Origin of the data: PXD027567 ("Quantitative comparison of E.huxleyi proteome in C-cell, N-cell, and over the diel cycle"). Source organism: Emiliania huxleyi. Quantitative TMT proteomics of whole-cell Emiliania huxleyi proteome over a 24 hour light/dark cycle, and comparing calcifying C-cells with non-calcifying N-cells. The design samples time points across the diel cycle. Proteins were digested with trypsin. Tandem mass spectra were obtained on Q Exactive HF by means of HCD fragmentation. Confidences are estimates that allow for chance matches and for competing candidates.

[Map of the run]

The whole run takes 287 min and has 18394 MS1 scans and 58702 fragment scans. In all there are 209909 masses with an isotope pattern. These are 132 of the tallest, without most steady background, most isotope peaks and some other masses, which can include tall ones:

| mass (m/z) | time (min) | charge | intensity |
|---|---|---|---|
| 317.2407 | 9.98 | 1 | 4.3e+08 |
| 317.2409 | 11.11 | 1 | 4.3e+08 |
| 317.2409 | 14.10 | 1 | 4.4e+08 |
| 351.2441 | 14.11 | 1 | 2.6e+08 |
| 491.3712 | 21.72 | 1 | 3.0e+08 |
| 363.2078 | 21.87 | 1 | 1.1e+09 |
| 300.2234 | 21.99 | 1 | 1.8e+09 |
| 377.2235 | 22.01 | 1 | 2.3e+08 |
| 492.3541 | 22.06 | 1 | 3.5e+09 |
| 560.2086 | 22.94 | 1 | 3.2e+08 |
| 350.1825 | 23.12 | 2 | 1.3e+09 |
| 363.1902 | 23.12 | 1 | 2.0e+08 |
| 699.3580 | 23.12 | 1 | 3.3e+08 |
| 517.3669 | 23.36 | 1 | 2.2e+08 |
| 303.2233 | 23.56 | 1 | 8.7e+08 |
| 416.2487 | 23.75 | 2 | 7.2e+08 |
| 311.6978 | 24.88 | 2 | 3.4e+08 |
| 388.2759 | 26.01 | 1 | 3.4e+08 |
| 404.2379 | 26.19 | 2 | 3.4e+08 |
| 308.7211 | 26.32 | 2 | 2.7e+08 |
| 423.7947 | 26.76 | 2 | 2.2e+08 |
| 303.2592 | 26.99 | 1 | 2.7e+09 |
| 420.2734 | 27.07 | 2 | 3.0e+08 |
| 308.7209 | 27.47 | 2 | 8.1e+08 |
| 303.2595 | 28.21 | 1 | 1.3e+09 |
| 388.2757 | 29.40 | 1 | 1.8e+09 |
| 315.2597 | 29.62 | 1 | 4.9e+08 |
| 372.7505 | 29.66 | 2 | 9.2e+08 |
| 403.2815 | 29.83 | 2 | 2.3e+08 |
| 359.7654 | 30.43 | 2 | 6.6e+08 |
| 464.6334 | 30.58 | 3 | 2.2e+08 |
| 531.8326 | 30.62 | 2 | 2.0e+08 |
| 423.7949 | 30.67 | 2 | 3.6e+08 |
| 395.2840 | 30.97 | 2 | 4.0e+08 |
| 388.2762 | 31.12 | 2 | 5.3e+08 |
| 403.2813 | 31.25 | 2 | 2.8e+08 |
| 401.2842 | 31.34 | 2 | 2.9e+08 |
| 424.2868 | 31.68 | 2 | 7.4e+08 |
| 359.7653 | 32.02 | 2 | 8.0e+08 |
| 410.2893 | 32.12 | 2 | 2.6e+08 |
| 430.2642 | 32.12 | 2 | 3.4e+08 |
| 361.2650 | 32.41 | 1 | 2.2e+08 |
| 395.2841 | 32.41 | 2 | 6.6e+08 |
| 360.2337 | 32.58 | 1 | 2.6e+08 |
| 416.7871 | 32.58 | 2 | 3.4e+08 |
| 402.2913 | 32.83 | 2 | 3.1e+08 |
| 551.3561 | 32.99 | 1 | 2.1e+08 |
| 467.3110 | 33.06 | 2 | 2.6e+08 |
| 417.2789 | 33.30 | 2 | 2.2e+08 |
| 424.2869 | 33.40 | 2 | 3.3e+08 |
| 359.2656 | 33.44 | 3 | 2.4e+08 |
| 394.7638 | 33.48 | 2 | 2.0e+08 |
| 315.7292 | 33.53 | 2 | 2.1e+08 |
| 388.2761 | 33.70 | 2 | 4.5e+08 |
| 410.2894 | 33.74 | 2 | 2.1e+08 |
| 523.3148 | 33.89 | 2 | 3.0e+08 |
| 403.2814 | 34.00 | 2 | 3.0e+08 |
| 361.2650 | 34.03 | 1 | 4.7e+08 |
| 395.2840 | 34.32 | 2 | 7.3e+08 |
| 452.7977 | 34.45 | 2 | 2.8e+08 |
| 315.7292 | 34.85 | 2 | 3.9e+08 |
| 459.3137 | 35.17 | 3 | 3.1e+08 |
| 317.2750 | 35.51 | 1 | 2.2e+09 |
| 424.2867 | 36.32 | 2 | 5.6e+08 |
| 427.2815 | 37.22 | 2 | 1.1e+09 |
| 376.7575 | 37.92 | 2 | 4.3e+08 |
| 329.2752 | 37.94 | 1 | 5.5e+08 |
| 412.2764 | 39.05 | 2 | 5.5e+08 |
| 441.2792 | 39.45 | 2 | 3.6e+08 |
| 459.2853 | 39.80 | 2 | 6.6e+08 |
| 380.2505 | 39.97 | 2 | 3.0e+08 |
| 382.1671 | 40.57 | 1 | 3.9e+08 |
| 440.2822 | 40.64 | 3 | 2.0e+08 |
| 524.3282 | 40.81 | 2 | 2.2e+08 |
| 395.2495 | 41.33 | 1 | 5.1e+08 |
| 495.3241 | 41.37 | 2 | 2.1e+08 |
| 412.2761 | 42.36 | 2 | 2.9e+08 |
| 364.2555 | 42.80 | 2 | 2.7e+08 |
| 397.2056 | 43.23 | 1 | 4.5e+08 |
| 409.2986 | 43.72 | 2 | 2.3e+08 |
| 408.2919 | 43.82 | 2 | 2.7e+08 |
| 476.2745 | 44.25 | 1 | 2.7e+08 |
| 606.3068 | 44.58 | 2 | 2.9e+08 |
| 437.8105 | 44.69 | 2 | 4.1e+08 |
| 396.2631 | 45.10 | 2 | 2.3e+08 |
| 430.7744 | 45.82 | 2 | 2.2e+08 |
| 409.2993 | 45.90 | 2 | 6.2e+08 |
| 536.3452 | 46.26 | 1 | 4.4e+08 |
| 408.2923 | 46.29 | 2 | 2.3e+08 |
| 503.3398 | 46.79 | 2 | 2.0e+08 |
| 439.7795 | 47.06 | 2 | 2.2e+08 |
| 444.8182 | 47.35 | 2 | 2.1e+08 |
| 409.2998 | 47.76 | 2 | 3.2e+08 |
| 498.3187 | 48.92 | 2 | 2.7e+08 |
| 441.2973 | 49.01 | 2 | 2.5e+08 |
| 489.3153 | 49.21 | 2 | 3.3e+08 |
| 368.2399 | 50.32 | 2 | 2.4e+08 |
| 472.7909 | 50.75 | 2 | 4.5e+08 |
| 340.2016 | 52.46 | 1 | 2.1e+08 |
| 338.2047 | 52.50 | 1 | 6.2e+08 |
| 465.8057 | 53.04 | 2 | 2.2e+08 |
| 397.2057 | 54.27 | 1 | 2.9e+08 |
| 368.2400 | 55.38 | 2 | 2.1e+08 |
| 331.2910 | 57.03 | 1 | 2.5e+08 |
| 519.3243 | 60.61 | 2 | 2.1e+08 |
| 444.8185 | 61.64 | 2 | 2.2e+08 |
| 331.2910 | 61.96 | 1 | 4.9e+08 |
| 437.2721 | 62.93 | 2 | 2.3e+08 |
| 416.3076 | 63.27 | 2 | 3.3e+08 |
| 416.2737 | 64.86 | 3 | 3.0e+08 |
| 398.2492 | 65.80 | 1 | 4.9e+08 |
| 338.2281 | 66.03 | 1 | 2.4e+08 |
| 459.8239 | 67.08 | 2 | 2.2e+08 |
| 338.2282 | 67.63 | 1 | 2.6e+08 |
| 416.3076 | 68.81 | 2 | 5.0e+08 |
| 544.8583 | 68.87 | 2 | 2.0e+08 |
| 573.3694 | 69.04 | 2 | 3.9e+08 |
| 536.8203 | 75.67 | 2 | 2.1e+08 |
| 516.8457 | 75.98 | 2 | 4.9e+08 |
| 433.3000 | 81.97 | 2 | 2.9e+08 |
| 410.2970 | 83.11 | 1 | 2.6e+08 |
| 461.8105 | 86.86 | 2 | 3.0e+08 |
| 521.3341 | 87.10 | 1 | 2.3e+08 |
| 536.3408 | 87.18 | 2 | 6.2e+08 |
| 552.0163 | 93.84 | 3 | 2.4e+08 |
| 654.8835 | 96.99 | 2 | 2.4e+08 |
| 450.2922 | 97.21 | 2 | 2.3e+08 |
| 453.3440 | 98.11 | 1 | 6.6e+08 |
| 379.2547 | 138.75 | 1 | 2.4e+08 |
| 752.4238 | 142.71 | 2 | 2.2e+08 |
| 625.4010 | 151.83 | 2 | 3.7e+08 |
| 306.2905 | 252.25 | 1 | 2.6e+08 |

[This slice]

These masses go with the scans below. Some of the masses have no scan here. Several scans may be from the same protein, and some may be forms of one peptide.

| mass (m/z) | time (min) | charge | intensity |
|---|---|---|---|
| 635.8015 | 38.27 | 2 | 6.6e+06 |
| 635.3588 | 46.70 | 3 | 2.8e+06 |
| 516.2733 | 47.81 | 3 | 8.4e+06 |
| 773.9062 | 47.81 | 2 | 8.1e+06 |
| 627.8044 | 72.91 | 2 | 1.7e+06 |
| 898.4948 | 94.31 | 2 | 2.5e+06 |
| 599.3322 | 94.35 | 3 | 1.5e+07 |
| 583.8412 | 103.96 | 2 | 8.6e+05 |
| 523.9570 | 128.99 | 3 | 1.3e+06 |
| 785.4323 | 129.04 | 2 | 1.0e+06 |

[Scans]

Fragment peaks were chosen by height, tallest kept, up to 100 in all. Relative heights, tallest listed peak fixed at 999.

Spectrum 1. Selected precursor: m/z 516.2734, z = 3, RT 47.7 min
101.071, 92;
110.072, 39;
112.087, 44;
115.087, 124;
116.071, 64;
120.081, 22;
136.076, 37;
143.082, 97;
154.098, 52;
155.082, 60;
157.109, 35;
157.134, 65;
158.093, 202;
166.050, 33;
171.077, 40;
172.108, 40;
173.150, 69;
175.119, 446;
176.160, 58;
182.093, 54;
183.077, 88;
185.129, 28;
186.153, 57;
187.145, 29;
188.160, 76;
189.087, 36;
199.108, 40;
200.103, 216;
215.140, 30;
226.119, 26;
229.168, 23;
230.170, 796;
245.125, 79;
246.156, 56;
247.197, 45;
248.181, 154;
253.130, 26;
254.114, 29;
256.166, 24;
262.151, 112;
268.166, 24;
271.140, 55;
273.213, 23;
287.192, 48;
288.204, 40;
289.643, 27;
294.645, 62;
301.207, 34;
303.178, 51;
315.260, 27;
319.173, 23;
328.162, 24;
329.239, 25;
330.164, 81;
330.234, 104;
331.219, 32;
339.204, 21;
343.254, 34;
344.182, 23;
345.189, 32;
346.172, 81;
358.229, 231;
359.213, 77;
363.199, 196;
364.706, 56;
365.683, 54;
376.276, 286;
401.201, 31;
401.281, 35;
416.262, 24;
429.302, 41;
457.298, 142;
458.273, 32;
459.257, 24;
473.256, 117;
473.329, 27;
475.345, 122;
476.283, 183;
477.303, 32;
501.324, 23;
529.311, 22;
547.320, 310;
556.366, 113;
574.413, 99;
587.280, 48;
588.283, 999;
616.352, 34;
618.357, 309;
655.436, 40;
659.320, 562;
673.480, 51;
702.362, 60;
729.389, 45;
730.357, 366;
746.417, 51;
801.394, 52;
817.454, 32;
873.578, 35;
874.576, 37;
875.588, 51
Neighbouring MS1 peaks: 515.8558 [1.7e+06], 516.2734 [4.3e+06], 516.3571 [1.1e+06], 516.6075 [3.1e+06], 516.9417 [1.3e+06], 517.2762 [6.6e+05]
Annotated peaks: immonium Q at 101.071, immonium R-NH3 at 112.087, AA-CO internal at 115.087, AA internal at 143.082, y1-H2O at 157.109, AL-CO internal at 157.134, y1-NH3 at 158.093, TS-H2O internal at 171.077, AQ-CO internal at 172.108, y1 at 175.119, AL internal at 185.129, LT-CO internal at 187.145, TS internal at 189.087, AQ internal at 200.103, LT internal at 215.140, intact tag at 230.170, y2-NH3 at 245.125, AAL internal at 256.166, y2 at 262.151, AAQ internal at 271.140, a1 at 331.219, y3-H2O at 345.189, y3-NH3 at 346.172, b1 at 359.213, y3 at 363.199, y7-H2O^2 at 364.706, y4-H2O at 458.273, y4-NH3 at 459.257, b2 at 473.256, y4 at 476.283, y5-H2O at 529.311, y5 at 547.320, b3 at 588.283, y6 at 618.357, b4 at 659.320, a5 at 702.362, y7-NH3 at 729.389, b5 at 730.357, y7 at 746.417, b6 at 801.394, y8 at 817.454
Proposed peptide: [TMT6plex]-ENDAAAQAALTSR
Match probability: 0.99

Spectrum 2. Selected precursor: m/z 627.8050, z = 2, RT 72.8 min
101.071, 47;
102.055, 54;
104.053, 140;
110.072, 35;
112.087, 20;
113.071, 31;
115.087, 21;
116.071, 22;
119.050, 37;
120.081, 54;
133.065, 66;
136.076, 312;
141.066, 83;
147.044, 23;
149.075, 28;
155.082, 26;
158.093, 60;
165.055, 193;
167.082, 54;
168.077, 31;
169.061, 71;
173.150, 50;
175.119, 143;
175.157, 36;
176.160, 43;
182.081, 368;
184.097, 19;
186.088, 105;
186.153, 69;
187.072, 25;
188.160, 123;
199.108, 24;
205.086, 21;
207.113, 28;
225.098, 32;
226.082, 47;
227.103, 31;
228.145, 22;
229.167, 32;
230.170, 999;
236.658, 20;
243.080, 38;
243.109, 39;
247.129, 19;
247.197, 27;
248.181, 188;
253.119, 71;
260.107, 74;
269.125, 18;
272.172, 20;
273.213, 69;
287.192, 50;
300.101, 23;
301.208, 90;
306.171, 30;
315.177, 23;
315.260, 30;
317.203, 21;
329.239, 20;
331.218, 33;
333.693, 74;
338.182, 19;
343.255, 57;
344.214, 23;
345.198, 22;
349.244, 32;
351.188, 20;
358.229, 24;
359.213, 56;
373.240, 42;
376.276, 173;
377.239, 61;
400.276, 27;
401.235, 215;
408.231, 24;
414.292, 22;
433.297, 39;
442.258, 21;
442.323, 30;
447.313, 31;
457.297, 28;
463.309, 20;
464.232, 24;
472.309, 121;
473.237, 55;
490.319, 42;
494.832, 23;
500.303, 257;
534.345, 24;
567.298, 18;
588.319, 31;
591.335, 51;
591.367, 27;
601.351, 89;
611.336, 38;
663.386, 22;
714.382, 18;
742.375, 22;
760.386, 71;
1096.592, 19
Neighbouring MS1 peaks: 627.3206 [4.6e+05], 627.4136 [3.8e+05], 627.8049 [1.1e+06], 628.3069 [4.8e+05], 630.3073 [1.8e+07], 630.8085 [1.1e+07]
Annotated peaks: immonium Q at 101.071, immonium E at 102.055, immonium M at 104.053, immonium Y at 136.076, y1 at 182.081, GGA internal at 186.088, intact tag at 230.170, QGG internal at 243.109, y2 at 253.119, b1 at 287.192, a2 at 373.240, b2 at 401.235, a3 at 472.309, b3 at 500.303, b4-H2O at 611.336, b5-H2O at 742.375, b5 at 760.386
Proposed peptide: [TMT6plex]-GNVEMQGGAY
Match probability: 0.98

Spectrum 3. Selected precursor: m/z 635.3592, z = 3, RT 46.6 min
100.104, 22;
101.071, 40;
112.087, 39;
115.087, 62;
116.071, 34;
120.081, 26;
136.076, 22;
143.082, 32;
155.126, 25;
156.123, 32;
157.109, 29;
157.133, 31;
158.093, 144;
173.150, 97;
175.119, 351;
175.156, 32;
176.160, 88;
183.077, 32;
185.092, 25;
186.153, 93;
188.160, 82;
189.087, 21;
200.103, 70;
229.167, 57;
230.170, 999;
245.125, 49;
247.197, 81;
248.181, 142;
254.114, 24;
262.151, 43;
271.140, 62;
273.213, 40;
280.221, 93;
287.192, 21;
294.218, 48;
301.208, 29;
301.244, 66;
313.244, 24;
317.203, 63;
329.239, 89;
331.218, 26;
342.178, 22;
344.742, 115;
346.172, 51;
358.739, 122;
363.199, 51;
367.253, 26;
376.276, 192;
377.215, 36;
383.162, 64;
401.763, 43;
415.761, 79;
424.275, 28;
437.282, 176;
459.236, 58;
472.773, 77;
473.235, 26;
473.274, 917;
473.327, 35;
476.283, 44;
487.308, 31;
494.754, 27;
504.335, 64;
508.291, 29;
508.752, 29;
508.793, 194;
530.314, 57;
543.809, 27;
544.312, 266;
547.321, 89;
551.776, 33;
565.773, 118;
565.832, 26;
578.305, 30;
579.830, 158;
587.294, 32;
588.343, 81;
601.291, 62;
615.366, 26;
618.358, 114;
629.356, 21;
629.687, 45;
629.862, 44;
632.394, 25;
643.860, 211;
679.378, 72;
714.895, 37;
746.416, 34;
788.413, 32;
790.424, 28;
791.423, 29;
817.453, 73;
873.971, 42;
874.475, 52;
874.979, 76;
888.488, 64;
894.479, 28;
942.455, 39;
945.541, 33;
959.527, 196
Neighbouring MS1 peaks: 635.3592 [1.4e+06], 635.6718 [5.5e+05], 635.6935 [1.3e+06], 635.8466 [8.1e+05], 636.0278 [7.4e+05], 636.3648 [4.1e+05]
Compared with scan 1, this peptide measures about 357.26 Da heavier. Shared peaks include scan 1's y1, y2, y3, y4, y5, y6, y7 and y8. Moved by the same mass: that scan's b3 to 945.541 (b4 here).
Annotated peaks: immonium Q at 101.071, immonium R-NH3 at 112.087, AA-CO internal at 115.087, AA internal at 143.082, y1-H2O at 157.109, y1-NH3 at 158.093, y1 at 175.119, TS internal at 189.087, AQ internal at 200.103, intact tag at 230.170, y2-NH3 at 245.125, y2 at 262.151, AAQ internal at 271.140, b1^2 at 294.218, AAAQ internal at 342.178, y3-NH3 at 346.172, b2^2 at 358.739, y3 at 363.199, b3^2 at 415.761, b4^2 at 473.274, y4 at 476.283, b5^2 at 508.793, b6^2 at 544.312, y5 at 547.321, b7^2 at 579.830, y6 at 618.358, parent-H2O^3 at 629.356, parent-NH3^3 at 629.687, b8^2 at 643.860, b9^2 at 679.378, b10^2 at 714.895, y7 at 746.416, y8 at 817.453, y9 at 888.488, b4 at 945.541, y10 at 959.527
Proposed peptide: [TMT6plex]-K[TMT6plex]ENDAAAQAALTSR
Match probability: 0.99

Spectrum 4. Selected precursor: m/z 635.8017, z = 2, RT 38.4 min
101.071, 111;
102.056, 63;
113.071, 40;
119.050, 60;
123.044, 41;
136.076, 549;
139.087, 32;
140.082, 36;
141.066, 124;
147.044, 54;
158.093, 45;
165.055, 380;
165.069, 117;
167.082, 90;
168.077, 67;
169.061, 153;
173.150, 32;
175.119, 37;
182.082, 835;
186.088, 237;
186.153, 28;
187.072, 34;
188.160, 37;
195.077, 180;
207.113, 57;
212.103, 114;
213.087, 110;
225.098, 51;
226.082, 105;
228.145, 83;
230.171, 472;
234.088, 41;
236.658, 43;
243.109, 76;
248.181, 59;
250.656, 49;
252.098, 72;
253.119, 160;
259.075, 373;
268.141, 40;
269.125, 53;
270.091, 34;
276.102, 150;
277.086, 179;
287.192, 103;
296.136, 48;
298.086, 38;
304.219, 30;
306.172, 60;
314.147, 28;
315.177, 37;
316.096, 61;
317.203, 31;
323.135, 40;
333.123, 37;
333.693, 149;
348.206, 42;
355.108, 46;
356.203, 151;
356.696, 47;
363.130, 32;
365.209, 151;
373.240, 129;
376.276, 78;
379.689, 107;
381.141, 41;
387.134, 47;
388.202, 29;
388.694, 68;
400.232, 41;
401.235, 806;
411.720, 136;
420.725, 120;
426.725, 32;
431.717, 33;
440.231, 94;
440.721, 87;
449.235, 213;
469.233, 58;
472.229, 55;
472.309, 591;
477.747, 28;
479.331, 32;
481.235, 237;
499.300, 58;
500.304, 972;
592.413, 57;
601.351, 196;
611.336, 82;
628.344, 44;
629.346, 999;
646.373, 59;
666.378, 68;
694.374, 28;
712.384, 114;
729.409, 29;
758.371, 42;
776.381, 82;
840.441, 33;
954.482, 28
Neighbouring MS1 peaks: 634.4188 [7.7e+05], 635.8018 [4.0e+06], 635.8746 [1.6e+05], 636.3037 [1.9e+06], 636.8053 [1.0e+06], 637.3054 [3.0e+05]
Against scan 2, this peptide measures about 15.99 Da heavier. Shared peaks include scan 2's b1, b2, b3, y1 and y2. Moved by the same mass: scan 2's b5 to 776.381.
Annotated peaks: immonium Q at 101.071, immonium E at 102.056, immonium Y at 136.076, QG-CO internal at 158.093, y1 at 182.082, QG internal at 186.088, intact tag at 230.171, QGG internal at 243.109, y2 at 253.119, EM[Oxidation]-H2O internal at 259.075, M[Oxidation]Q internal at 276.102, EM[Oxidation] internal at 277.086, b1 at 287.192, QGGA internal at 314.147, M[Oxidation]QG internal at 333.123, a2 at 373.240, b2 at 401.235, a3 at 472.309, b3 at 500.304, a4 at 601.351, b4-H2O at 611.336, b4 at 629.346, b5-CH4SO at 712.384, b5-H2O at 758.371, b5 at 776.381, b6-CH4SO at 840.441, b8-CH4SO at 954.482
Proposed peptide: [TMT6plex]-GNVEM[Oxidation]QGGAY
Match probability: 0.99

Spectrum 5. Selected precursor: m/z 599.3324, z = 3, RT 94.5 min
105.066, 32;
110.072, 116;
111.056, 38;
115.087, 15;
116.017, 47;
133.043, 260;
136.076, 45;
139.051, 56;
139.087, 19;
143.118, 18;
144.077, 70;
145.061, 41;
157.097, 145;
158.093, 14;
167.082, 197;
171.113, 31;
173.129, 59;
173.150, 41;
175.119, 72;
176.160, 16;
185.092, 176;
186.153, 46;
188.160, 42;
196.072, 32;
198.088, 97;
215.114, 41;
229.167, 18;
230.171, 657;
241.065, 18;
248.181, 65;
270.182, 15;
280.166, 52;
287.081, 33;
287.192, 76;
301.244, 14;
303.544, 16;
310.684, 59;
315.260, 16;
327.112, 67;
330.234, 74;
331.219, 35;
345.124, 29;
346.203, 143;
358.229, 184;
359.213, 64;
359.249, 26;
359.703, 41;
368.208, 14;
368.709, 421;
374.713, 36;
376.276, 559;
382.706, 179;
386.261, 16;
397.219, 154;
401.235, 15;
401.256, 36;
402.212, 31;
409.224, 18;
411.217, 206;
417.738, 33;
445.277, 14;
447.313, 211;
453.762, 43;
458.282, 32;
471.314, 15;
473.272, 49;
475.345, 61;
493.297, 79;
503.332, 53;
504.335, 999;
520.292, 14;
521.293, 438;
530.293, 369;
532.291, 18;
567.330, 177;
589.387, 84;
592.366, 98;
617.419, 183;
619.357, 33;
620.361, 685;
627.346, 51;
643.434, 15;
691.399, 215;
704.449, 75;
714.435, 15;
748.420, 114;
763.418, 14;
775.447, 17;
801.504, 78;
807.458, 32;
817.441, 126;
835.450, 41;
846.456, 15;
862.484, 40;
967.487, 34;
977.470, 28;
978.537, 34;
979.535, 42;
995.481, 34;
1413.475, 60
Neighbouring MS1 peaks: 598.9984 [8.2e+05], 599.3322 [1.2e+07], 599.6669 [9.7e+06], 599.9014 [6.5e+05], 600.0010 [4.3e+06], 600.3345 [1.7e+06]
Annotated peaks: immonium C(cam) at 133.043, immonium Y at 136.076, VA-CO internal at 143.118, GS internal at 145.061, PS-CO internal at 157.097, PS-H2O internal at 167.082, VA internal at 171.113, PS internal at 185.092, intact tag at 230.171, b1 at 287.192, SC[Carbamidomethyl]P-H2O internal at 327.112, a2 at 330.234, SC[Carbamidomethyl]P internal at 345.124, b2 at 358.229, y1-NH3 at 359.249, y1 at 376.276, y6^2 at 401.256, y2 at 447.313, a3 at 493.297, y3 at 504.335, b3 at 521.293, a4 at 592.366, y4 at 617.419, b4 at 620.361, b5 at 691.399, y5 at 704.449, b6 at 748.420, y6 at 801.504, a7 at 807.458, b7-H2O at 817.441, b7 at 835.450, a8 at 967.487, b8-H2O at 977.470, b8 at 995.481
Proposed peptide: [TMT6plex]-GAYVAGSC[Carbamidomethyl]PSIGAK[TMT6plex]
Match probability: 0.99

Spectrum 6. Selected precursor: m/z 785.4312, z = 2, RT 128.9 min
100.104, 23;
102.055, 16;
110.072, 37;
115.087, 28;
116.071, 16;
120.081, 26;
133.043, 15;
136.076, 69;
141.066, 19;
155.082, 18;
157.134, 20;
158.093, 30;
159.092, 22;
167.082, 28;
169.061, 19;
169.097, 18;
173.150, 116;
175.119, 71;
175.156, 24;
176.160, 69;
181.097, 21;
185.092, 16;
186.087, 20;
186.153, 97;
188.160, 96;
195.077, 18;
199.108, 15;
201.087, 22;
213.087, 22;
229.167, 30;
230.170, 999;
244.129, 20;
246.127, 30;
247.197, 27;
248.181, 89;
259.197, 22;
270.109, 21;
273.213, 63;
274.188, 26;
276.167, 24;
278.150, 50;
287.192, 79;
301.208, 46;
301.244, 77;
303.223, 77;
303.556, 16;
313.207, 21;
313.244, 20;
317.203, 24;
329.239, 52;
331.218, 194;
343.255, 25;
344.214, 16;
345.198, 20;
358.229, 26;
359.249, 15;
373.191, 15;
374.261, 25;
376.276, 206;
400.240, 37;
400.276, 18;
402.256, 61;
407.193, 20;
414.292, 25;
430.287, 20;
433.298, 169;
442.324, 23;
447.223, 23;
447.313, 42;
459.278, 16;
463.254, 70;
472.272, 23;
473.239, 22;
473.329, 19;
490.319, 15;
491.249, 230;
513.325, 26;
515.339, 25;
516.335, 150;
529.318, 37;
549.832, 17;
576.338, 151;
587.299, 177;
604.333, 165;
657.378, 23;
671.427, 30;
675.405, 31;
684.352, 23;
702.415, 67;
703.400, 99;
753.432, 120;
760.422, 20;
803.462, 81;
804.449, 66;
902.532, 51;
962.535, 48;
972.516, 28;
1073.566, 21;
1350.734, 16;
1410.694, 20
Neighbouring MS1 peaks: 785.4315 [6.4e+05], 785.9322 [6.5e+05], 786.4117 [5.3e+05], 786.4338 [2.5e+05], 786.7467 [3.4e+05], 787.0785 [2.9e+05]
Annotated peaks: immonium C(cam) at 133.043, immonium W at 159.092, intact tag at 230.170, a1 at 303.223, b1 at 331.218, y1-NH3 at 359.249, C[Carbamidomethyl]IV internal at 373.191, y1 at 376.276, y2 at 433.298, a2 at 463.254, b2-H2O at 473.239, b2 at 491.249, y3-CH4SO at 516.335, a3 at 576.338, b3 at 604.333, a4 at 675.405, y4-CH4SO at 702.415, b4 at 703.400, parent-CH4SO^2 at 753.432, y5-CH4SO at 803.462, b5 at 804.449, y6-CH4SO at 902.532, b6-H2O at 972.516, b7-CH4SO at 1073.566
Proposed peptide: [TMT6plex]-TC[Carbamidomethyl]IVTWM[Oxidation]GK[TMT6plex]
Match probability: 0.99

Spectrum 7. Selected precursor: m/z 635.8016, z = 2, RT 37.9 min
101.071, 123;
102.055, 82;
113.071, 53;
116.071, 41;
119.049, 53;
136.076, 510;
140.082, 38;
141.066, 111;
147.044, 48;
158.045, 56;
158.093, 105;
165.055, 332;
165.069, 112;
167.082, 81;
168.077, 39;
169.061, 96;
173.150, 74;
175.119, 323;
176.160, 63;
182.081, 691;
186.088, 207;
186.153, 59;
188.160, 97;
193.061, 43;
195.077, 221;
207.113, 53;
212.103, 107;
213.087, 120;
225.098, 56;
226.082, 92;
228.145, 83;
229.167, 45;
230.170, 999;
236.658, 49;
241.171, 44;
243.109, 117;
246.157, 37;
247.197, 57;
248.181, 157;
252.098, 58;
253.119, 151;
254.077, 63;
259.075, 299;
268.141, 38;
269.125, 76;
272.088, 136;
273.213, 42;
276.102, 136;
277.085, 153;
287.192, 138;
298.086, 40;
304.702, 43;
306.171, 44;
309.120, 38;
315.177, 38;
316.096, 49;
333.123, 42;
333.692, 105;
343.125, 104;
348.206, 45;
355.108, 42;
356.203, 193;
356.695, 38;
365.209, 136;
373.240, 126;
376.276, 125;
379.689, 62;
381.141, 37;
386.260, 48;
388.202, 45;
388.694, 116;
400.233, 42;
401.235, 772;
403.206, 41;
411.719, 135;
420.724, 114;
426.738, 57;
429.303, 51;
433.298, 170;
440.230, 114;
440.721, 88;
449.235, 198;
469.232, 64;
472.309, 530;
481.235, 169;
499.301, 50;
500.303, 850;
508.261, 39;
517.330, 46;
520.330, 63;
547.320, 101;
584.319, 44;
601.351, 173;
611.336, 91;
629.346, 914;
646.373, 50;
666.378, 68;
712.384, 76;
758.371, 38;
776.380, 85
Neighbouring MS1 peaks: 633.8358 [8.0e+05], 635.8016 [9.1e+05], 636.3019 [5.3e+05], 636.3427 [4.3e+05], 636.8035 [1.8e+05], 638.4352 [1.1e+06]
The same precursor as scan 4. The peaks in common include scan 4's b1, b2, b3, b4, b5, y1 and y2.
Annotated peaks: immonium Q at 101.071, immonium E at 102.055, immonium Y at 136.076, y1 at 182.081, GGA internal at 186.088, intact tag at 230.170, QGG internal at 243.109, y2 at 253.119, b1 at 287.192, M[Oxidation]QG internal at 333.123, a2 at 373.240, b2 at 401.235, a3 at 472.309, b3 at 500.303, a4 at 601.351, b4-H2O at 611.336, b4 at 629.346, b5-CH4SO at 712.384, b5-H2O at 758.371, b5 at 776.380
Proposed peptide: [TMT6plex]-GNVEM[Oxidation]QGGAY
Match probability: 0.99

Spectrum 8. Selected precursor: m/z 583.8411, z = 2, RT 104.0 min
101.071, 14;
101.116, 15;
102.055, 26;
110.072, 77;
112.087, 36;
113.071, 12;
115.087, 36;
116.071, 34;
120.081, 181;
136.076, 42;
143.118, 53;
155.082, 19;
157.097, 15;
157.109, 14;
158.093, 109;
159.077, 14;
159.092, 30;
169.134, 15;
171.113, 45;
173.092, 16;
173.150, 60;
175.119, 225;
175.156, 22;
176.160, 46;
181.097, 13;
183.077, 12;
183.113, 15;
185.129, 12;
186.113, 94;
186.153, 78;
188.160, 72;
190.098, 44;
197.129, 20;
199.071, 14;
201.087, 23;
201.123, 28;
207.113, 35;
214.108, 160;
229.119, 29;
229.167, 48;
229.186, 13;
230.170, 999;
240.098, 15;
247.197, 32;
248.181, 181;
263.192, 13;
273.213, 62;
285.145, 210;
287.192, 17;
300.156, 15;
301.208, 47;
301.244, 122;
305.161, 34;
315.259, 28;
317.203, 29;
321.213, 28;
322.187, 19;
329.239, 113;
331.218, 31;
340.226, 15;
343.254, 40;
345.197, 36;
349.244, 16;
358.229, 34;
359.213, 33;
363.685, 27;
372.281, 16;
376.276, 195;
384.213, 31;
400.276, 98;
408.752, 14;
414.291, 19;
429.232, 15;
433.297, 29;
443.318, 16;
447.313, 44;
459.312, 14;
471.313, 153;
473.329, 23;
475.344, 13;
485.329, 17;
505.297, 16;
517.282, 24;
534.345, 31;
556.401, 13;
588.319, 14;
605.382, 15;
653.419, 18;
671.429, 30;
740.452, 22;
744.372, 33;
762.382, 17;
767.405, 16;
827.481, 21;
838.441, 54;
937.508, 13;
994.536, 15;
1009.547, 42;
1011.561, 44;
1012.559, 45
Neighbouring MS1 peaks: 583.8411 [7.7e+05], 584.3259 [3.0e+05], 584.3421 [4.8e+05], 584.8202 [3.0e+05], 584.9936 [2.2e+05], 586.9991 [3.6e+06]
Annotated peaks: immonium R-NH3 at 112.087, immonium F at 120.081, y1-H2O at 157.109, y1-NH3 at 158.093, y1 at 175.119, intact tag at 230.170, a1 at 301.244, y2-NH3 at 305.161, y2 at 322.187, b1 at 329.239, a2 at 372.281, b2 at 400.276, a3 at 443.318, b3 at 471.313, b5-H2O at 653.419, b5 at 671.429, b6-H2O at 740.452, y7 at 767.405, b7-H2O at 827.481, y8 at 838.441
Proposed peptide: [TMT6plex]-VAALSSSFR
Match probability: 0.80
Alternative assignments: something else, probability 0.20

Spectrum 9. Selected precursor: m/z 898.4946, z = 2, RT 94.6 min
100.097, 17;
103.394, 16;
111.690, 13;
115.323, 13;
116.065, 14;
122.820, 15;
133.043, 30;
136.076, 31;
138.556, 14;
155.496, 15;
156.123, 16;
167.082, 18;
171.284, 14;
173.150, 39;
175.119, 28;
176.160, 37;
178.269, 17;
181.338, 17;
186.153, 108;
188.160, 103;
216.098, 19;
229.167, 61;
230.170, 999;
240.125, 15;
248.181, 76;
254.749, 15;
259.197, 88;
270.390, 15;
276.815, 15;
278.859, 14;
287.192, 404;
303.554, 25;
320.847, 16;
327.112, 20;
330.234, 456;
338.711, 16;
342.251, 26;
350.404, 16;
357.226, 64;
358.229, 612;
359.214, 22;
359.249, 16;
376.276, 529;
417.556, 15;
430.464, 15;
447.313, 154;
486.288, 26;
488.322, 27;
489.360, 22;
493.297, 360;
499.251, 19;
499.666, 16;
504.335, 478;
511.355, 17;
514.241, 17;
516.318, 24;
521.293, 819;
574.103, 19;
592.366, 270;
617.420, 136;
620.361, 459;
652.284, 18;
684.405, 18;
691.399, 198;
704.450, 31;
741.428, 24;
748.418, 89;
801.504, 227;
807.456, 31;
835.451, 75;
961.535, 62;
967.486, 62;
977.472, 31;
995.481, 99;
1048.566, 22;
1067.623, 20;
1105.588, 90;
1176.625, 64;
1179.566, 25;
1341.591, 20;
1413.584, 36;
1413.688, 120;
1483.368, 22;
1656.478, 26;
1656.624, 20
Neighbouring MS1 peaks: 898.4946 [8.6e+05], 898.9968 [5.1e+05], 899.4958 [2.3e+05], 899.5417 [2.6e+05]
Same neutral mass as scan 5, at another charge and at about the same time. The peaks in common include that scan's b7, b8, y1, y2, y3, y4, y5 and y6.
Annotated peaks: immonium C(cam) at 133.043, immonium Y at 136.076, AGS internal at 216.098, intact tag at 230.170, a1 at 259.197, b1 at 287.192, a2 at 330.234, b2 at 358.229, y1-NH3 at 359.249, y1 at 376.276, y2 at 447.313, a3 at 493.297, y3 at 504.335, b3 at 521.293, a4 at 592.366, y4 at 617.420, b4 at 620.361, b5 at 691.399, y5 at 704.450, b6 at 748.418, y6 at 801.504, a7 at 807.456, b7 at 835.451, y7 at 961.535, a8 at 967.486, b8-H2O at 977.472, b8 at 995.481, y8 at 1048.566, y9 at 1105.588, y10 at 1176.625, b10 at 1179.566
Proposed peptide: [TMT6plex]-GAYVAGSC[Carbamidomethyl]PSIGAK[TMT6plex]
Match probability: 0.99

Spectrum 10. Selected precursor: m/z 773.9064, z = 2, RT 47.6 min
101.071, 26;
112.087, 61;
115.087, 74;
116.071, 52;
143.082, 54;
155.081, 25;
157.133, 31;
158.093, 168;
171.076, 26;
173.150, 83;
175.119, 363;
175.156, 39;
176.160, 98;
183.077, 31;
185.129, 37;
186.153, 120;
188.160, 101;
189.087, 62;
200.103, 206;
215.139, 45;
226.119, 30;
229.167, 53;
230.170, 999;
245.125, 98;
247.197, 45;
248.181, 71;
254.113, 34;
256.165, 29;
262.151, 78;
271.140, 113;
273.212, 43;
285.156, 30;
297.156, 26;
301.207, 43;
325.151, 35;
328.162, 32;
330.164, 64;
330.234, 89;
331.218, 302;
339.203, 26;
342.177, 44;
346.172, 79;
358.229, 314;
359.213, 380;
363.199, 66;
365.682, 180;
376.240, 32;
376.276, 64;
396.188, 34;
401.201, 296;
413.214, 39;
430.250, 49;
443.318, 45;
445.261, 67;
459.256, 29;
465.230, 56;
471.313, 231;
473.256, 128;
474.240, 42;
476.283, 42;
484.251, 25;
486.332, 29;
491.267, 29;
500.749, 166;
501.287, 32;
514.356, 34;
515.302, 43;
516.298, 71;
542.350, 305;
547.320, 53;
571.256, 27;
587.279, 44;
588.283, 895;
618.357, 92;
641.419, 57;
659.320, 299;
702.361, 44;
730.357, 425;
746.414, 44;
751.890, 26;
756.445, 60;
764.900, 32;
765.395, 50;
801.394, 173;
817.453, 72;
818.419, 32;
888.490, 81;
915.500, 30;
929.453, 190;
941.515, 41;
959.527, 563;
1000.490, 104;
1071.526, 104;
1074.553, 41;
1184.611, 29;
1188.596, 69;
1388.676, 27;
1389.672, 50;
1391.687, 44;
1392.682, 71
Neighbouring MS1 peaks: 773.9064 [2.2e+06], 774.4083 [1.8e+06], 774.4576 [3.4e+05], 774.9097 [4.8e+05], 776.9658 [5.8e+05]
The same neutral mass as scan 1, at another charge and at about the same time. The peaks in common include that scan's y1, y2, y3, y4, y5, y6, y7 and y8.
Annotated peaks: immonium Q at 101.071, immonium R-NH3 at 112.087, AA-CO internal at 115.087, AA internal at 143.082, AL-CO internal at 157.133, y1-NH3 at 158.093, TS-H2O internal at 171.076, y1 at 175.119, AL internal at 185.129, TS internal at 189.087, AQ internal at 200.103, LT internal at 215.139, intact tag at 230.170, y2-NH3 at 245.125, AAL internal at 256.165, y2 at 262.151, AAQ internal at 271.140, a1 at 331.218, AAAQ internal at 342.177, y3-NH3 at 346.172, b1 at 359.213, y3 at 363.199, a2 at 445.261, y4-NH3 at 459.256, b2 at 473.256, y4 at 476.283, y5 at 547.320, b3-NH3 at 571.256, b3 at 588.283, y6 at 618.357, b4 at 659.320, a5 at 702.361, b5 at 730.357, y7 at 746.414, parent-H2O^2 at 764.900, parent-NH3^2 at 765.395, b6 at 801.394, y8 at 817.453, y9 at 888.490, b7 at 929.453, y10-H2O at 941.515, y10 at 959.527, b8 at 1000.490, b9 at 1071.526, y11 at 1074.553, b10 at 1184.611, y12 at 1188.596
Proposed peptide: [TMT6plex]-ENDAAAQAALTSR
Match probability: 0.99

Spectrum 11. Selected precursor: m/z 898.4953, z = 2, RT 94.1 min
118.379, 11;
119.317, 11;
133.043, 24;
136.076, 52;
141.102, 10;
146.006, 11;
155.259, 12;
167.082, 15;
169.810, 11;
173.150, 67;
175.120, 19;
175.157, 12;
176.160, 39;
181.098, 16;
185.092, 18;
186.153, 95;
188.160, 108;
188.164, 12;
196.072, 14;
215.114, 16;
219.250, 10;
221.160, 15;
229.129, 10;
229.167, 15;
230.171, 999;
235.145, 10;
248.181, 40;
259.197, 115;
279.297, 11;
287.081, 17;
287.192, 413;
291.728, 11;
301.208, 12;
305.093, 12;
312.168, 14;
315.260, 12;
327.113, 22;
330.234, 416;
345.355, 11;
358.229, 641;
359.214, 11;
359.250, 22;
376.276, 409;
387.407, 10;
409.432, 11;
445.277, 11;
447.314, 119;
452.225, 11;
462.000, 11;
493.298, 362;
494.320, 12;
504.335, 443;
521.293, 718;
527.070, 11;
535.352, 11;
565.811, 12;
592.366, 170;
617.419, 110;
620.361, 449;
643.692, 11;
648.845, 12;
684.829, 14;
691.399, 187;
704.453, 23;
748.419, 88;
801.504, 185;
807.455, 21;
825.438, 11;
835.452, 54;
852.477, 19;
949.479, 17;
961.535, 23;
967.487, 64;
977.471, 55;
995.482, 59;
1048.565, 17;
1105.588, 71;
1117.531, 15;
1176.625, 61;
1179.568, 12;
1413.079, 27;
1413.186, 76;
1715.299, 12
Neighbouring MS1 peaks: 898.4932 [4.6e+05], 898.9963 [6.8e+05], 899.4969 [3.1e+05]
The same neutral mass as scan 5, at another charge and at about the same time. Recurring here: that scan's b7, b8, y1, y2, y3, y4, y5 and y6.
Annotated peaks: immonium C(cam) at 133.043, immonium Y at 136.076, PS-H2O internal at 167.082, PS internal at 185.092, intact tag at 230.171, a1 at 259.197, GSC[Carbamidomethyl]-H2O internal at 287.081, b1 at 287.192, GSC[Carbamidomethyl] internal at 305.093, a2 at 330.234, b2 at 358.229, y1-NH3 at 359.250, y1 at 376.276, y2 at 447.314, a3 at 493.298, y3 at 504.335, b3 at 521.293, a4 at 592.366, y4 at 617.419, b4 at 620.361, b5 at 691.399, y5 at 704.453, b6 at 748.419, y6 at 801.504, a7 at 807.455, b7 at 835.452, y7 at 961.535, a8 at 967.487, b8-H2O at 977.471, b8 at 995.482, y8 at 1048.565, y9 at 1105.588, y10 at 1176.625, b10 at 1179.568
Proposed peptide: [TMT6plex]-GAYVAGSC[Carbamidomethyl]PSIGAK[TMT6plex]
Match probability: 0.99

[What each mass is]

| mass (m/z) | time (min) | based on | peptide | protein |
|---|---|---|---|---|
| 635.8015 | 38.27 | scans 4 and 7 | [TMT6plex]-GNVEM[Oxidation]QGGAY | fructose-bisphosphate aldolase (A0A6T0BKL7) |
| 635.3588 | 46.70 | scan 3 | [TMT6plex]-K[TMT6plex]ENDAAAQAALTSR | fructose-bisphosphate aldolase (A0A6T0BKL7) |
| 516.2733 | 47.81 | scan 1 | [TMT6plex]-ENDAAAQAALTSR | fructose-bisphosphate aldolase (A0A6T0BKL7) |
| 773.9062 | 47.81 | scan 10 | [TMT6plex]-ENDAAAQAALTSR | fructose-bisphosphate aldolase (A0A6T0BKL7) |
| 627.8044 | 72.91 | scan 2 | [TMT6plex]-GNVEMQGGAY | fructose-bisphosphate aldolase (A0A6T0BKL7) |
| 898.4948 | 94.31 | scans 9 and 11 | [TMT6plex]-GAYVAGSC[Carbamidomethyl]PSIGAK[TMT6plex] | fructose-bisphosphate aldolase (A0A6T0BKL7) |
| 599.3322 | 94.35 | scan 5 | [TMT6plex]-GAYVAGSC[Carbamidomethyl]PSIGAK[TMT6plex] | fructose-bisphosphate aldolase (A0A6T0BKL7) |
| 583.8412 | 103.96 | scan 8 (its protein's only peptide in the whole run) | [TMT6plex]-VAALSSSFR (uncertain) | Uncharacterized protein (A0A7S3STJ3), if the peptide is right (rests on one peptide) |
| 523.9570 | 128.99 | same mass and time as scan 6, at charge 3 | [TMT6plex]-TC[Carbamidomethyl]IVTWM[Oxidation]GK[TMT6plex] | fructose-bisphosphate aldolase (A0A6T0BKL7) |
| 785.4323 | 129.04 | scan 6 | [TMT6plex]-TC[Carbamidomethyl]IVTWM[Oxidation]GK[TMT6plex] | fructose-bisphosphate aldolase (A0A6T0BKL7) |

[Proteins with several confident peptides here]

- Scans 1, 2, 3, 4, 5, 6, 7, 9, 10 and 11: 5 peptides of fructose-bisphosphate aldolase (EHUX00137_LOCUS43421, A0A6T0BKL7). These scans cover residues 322-344 and 354-377 of its 377 residues.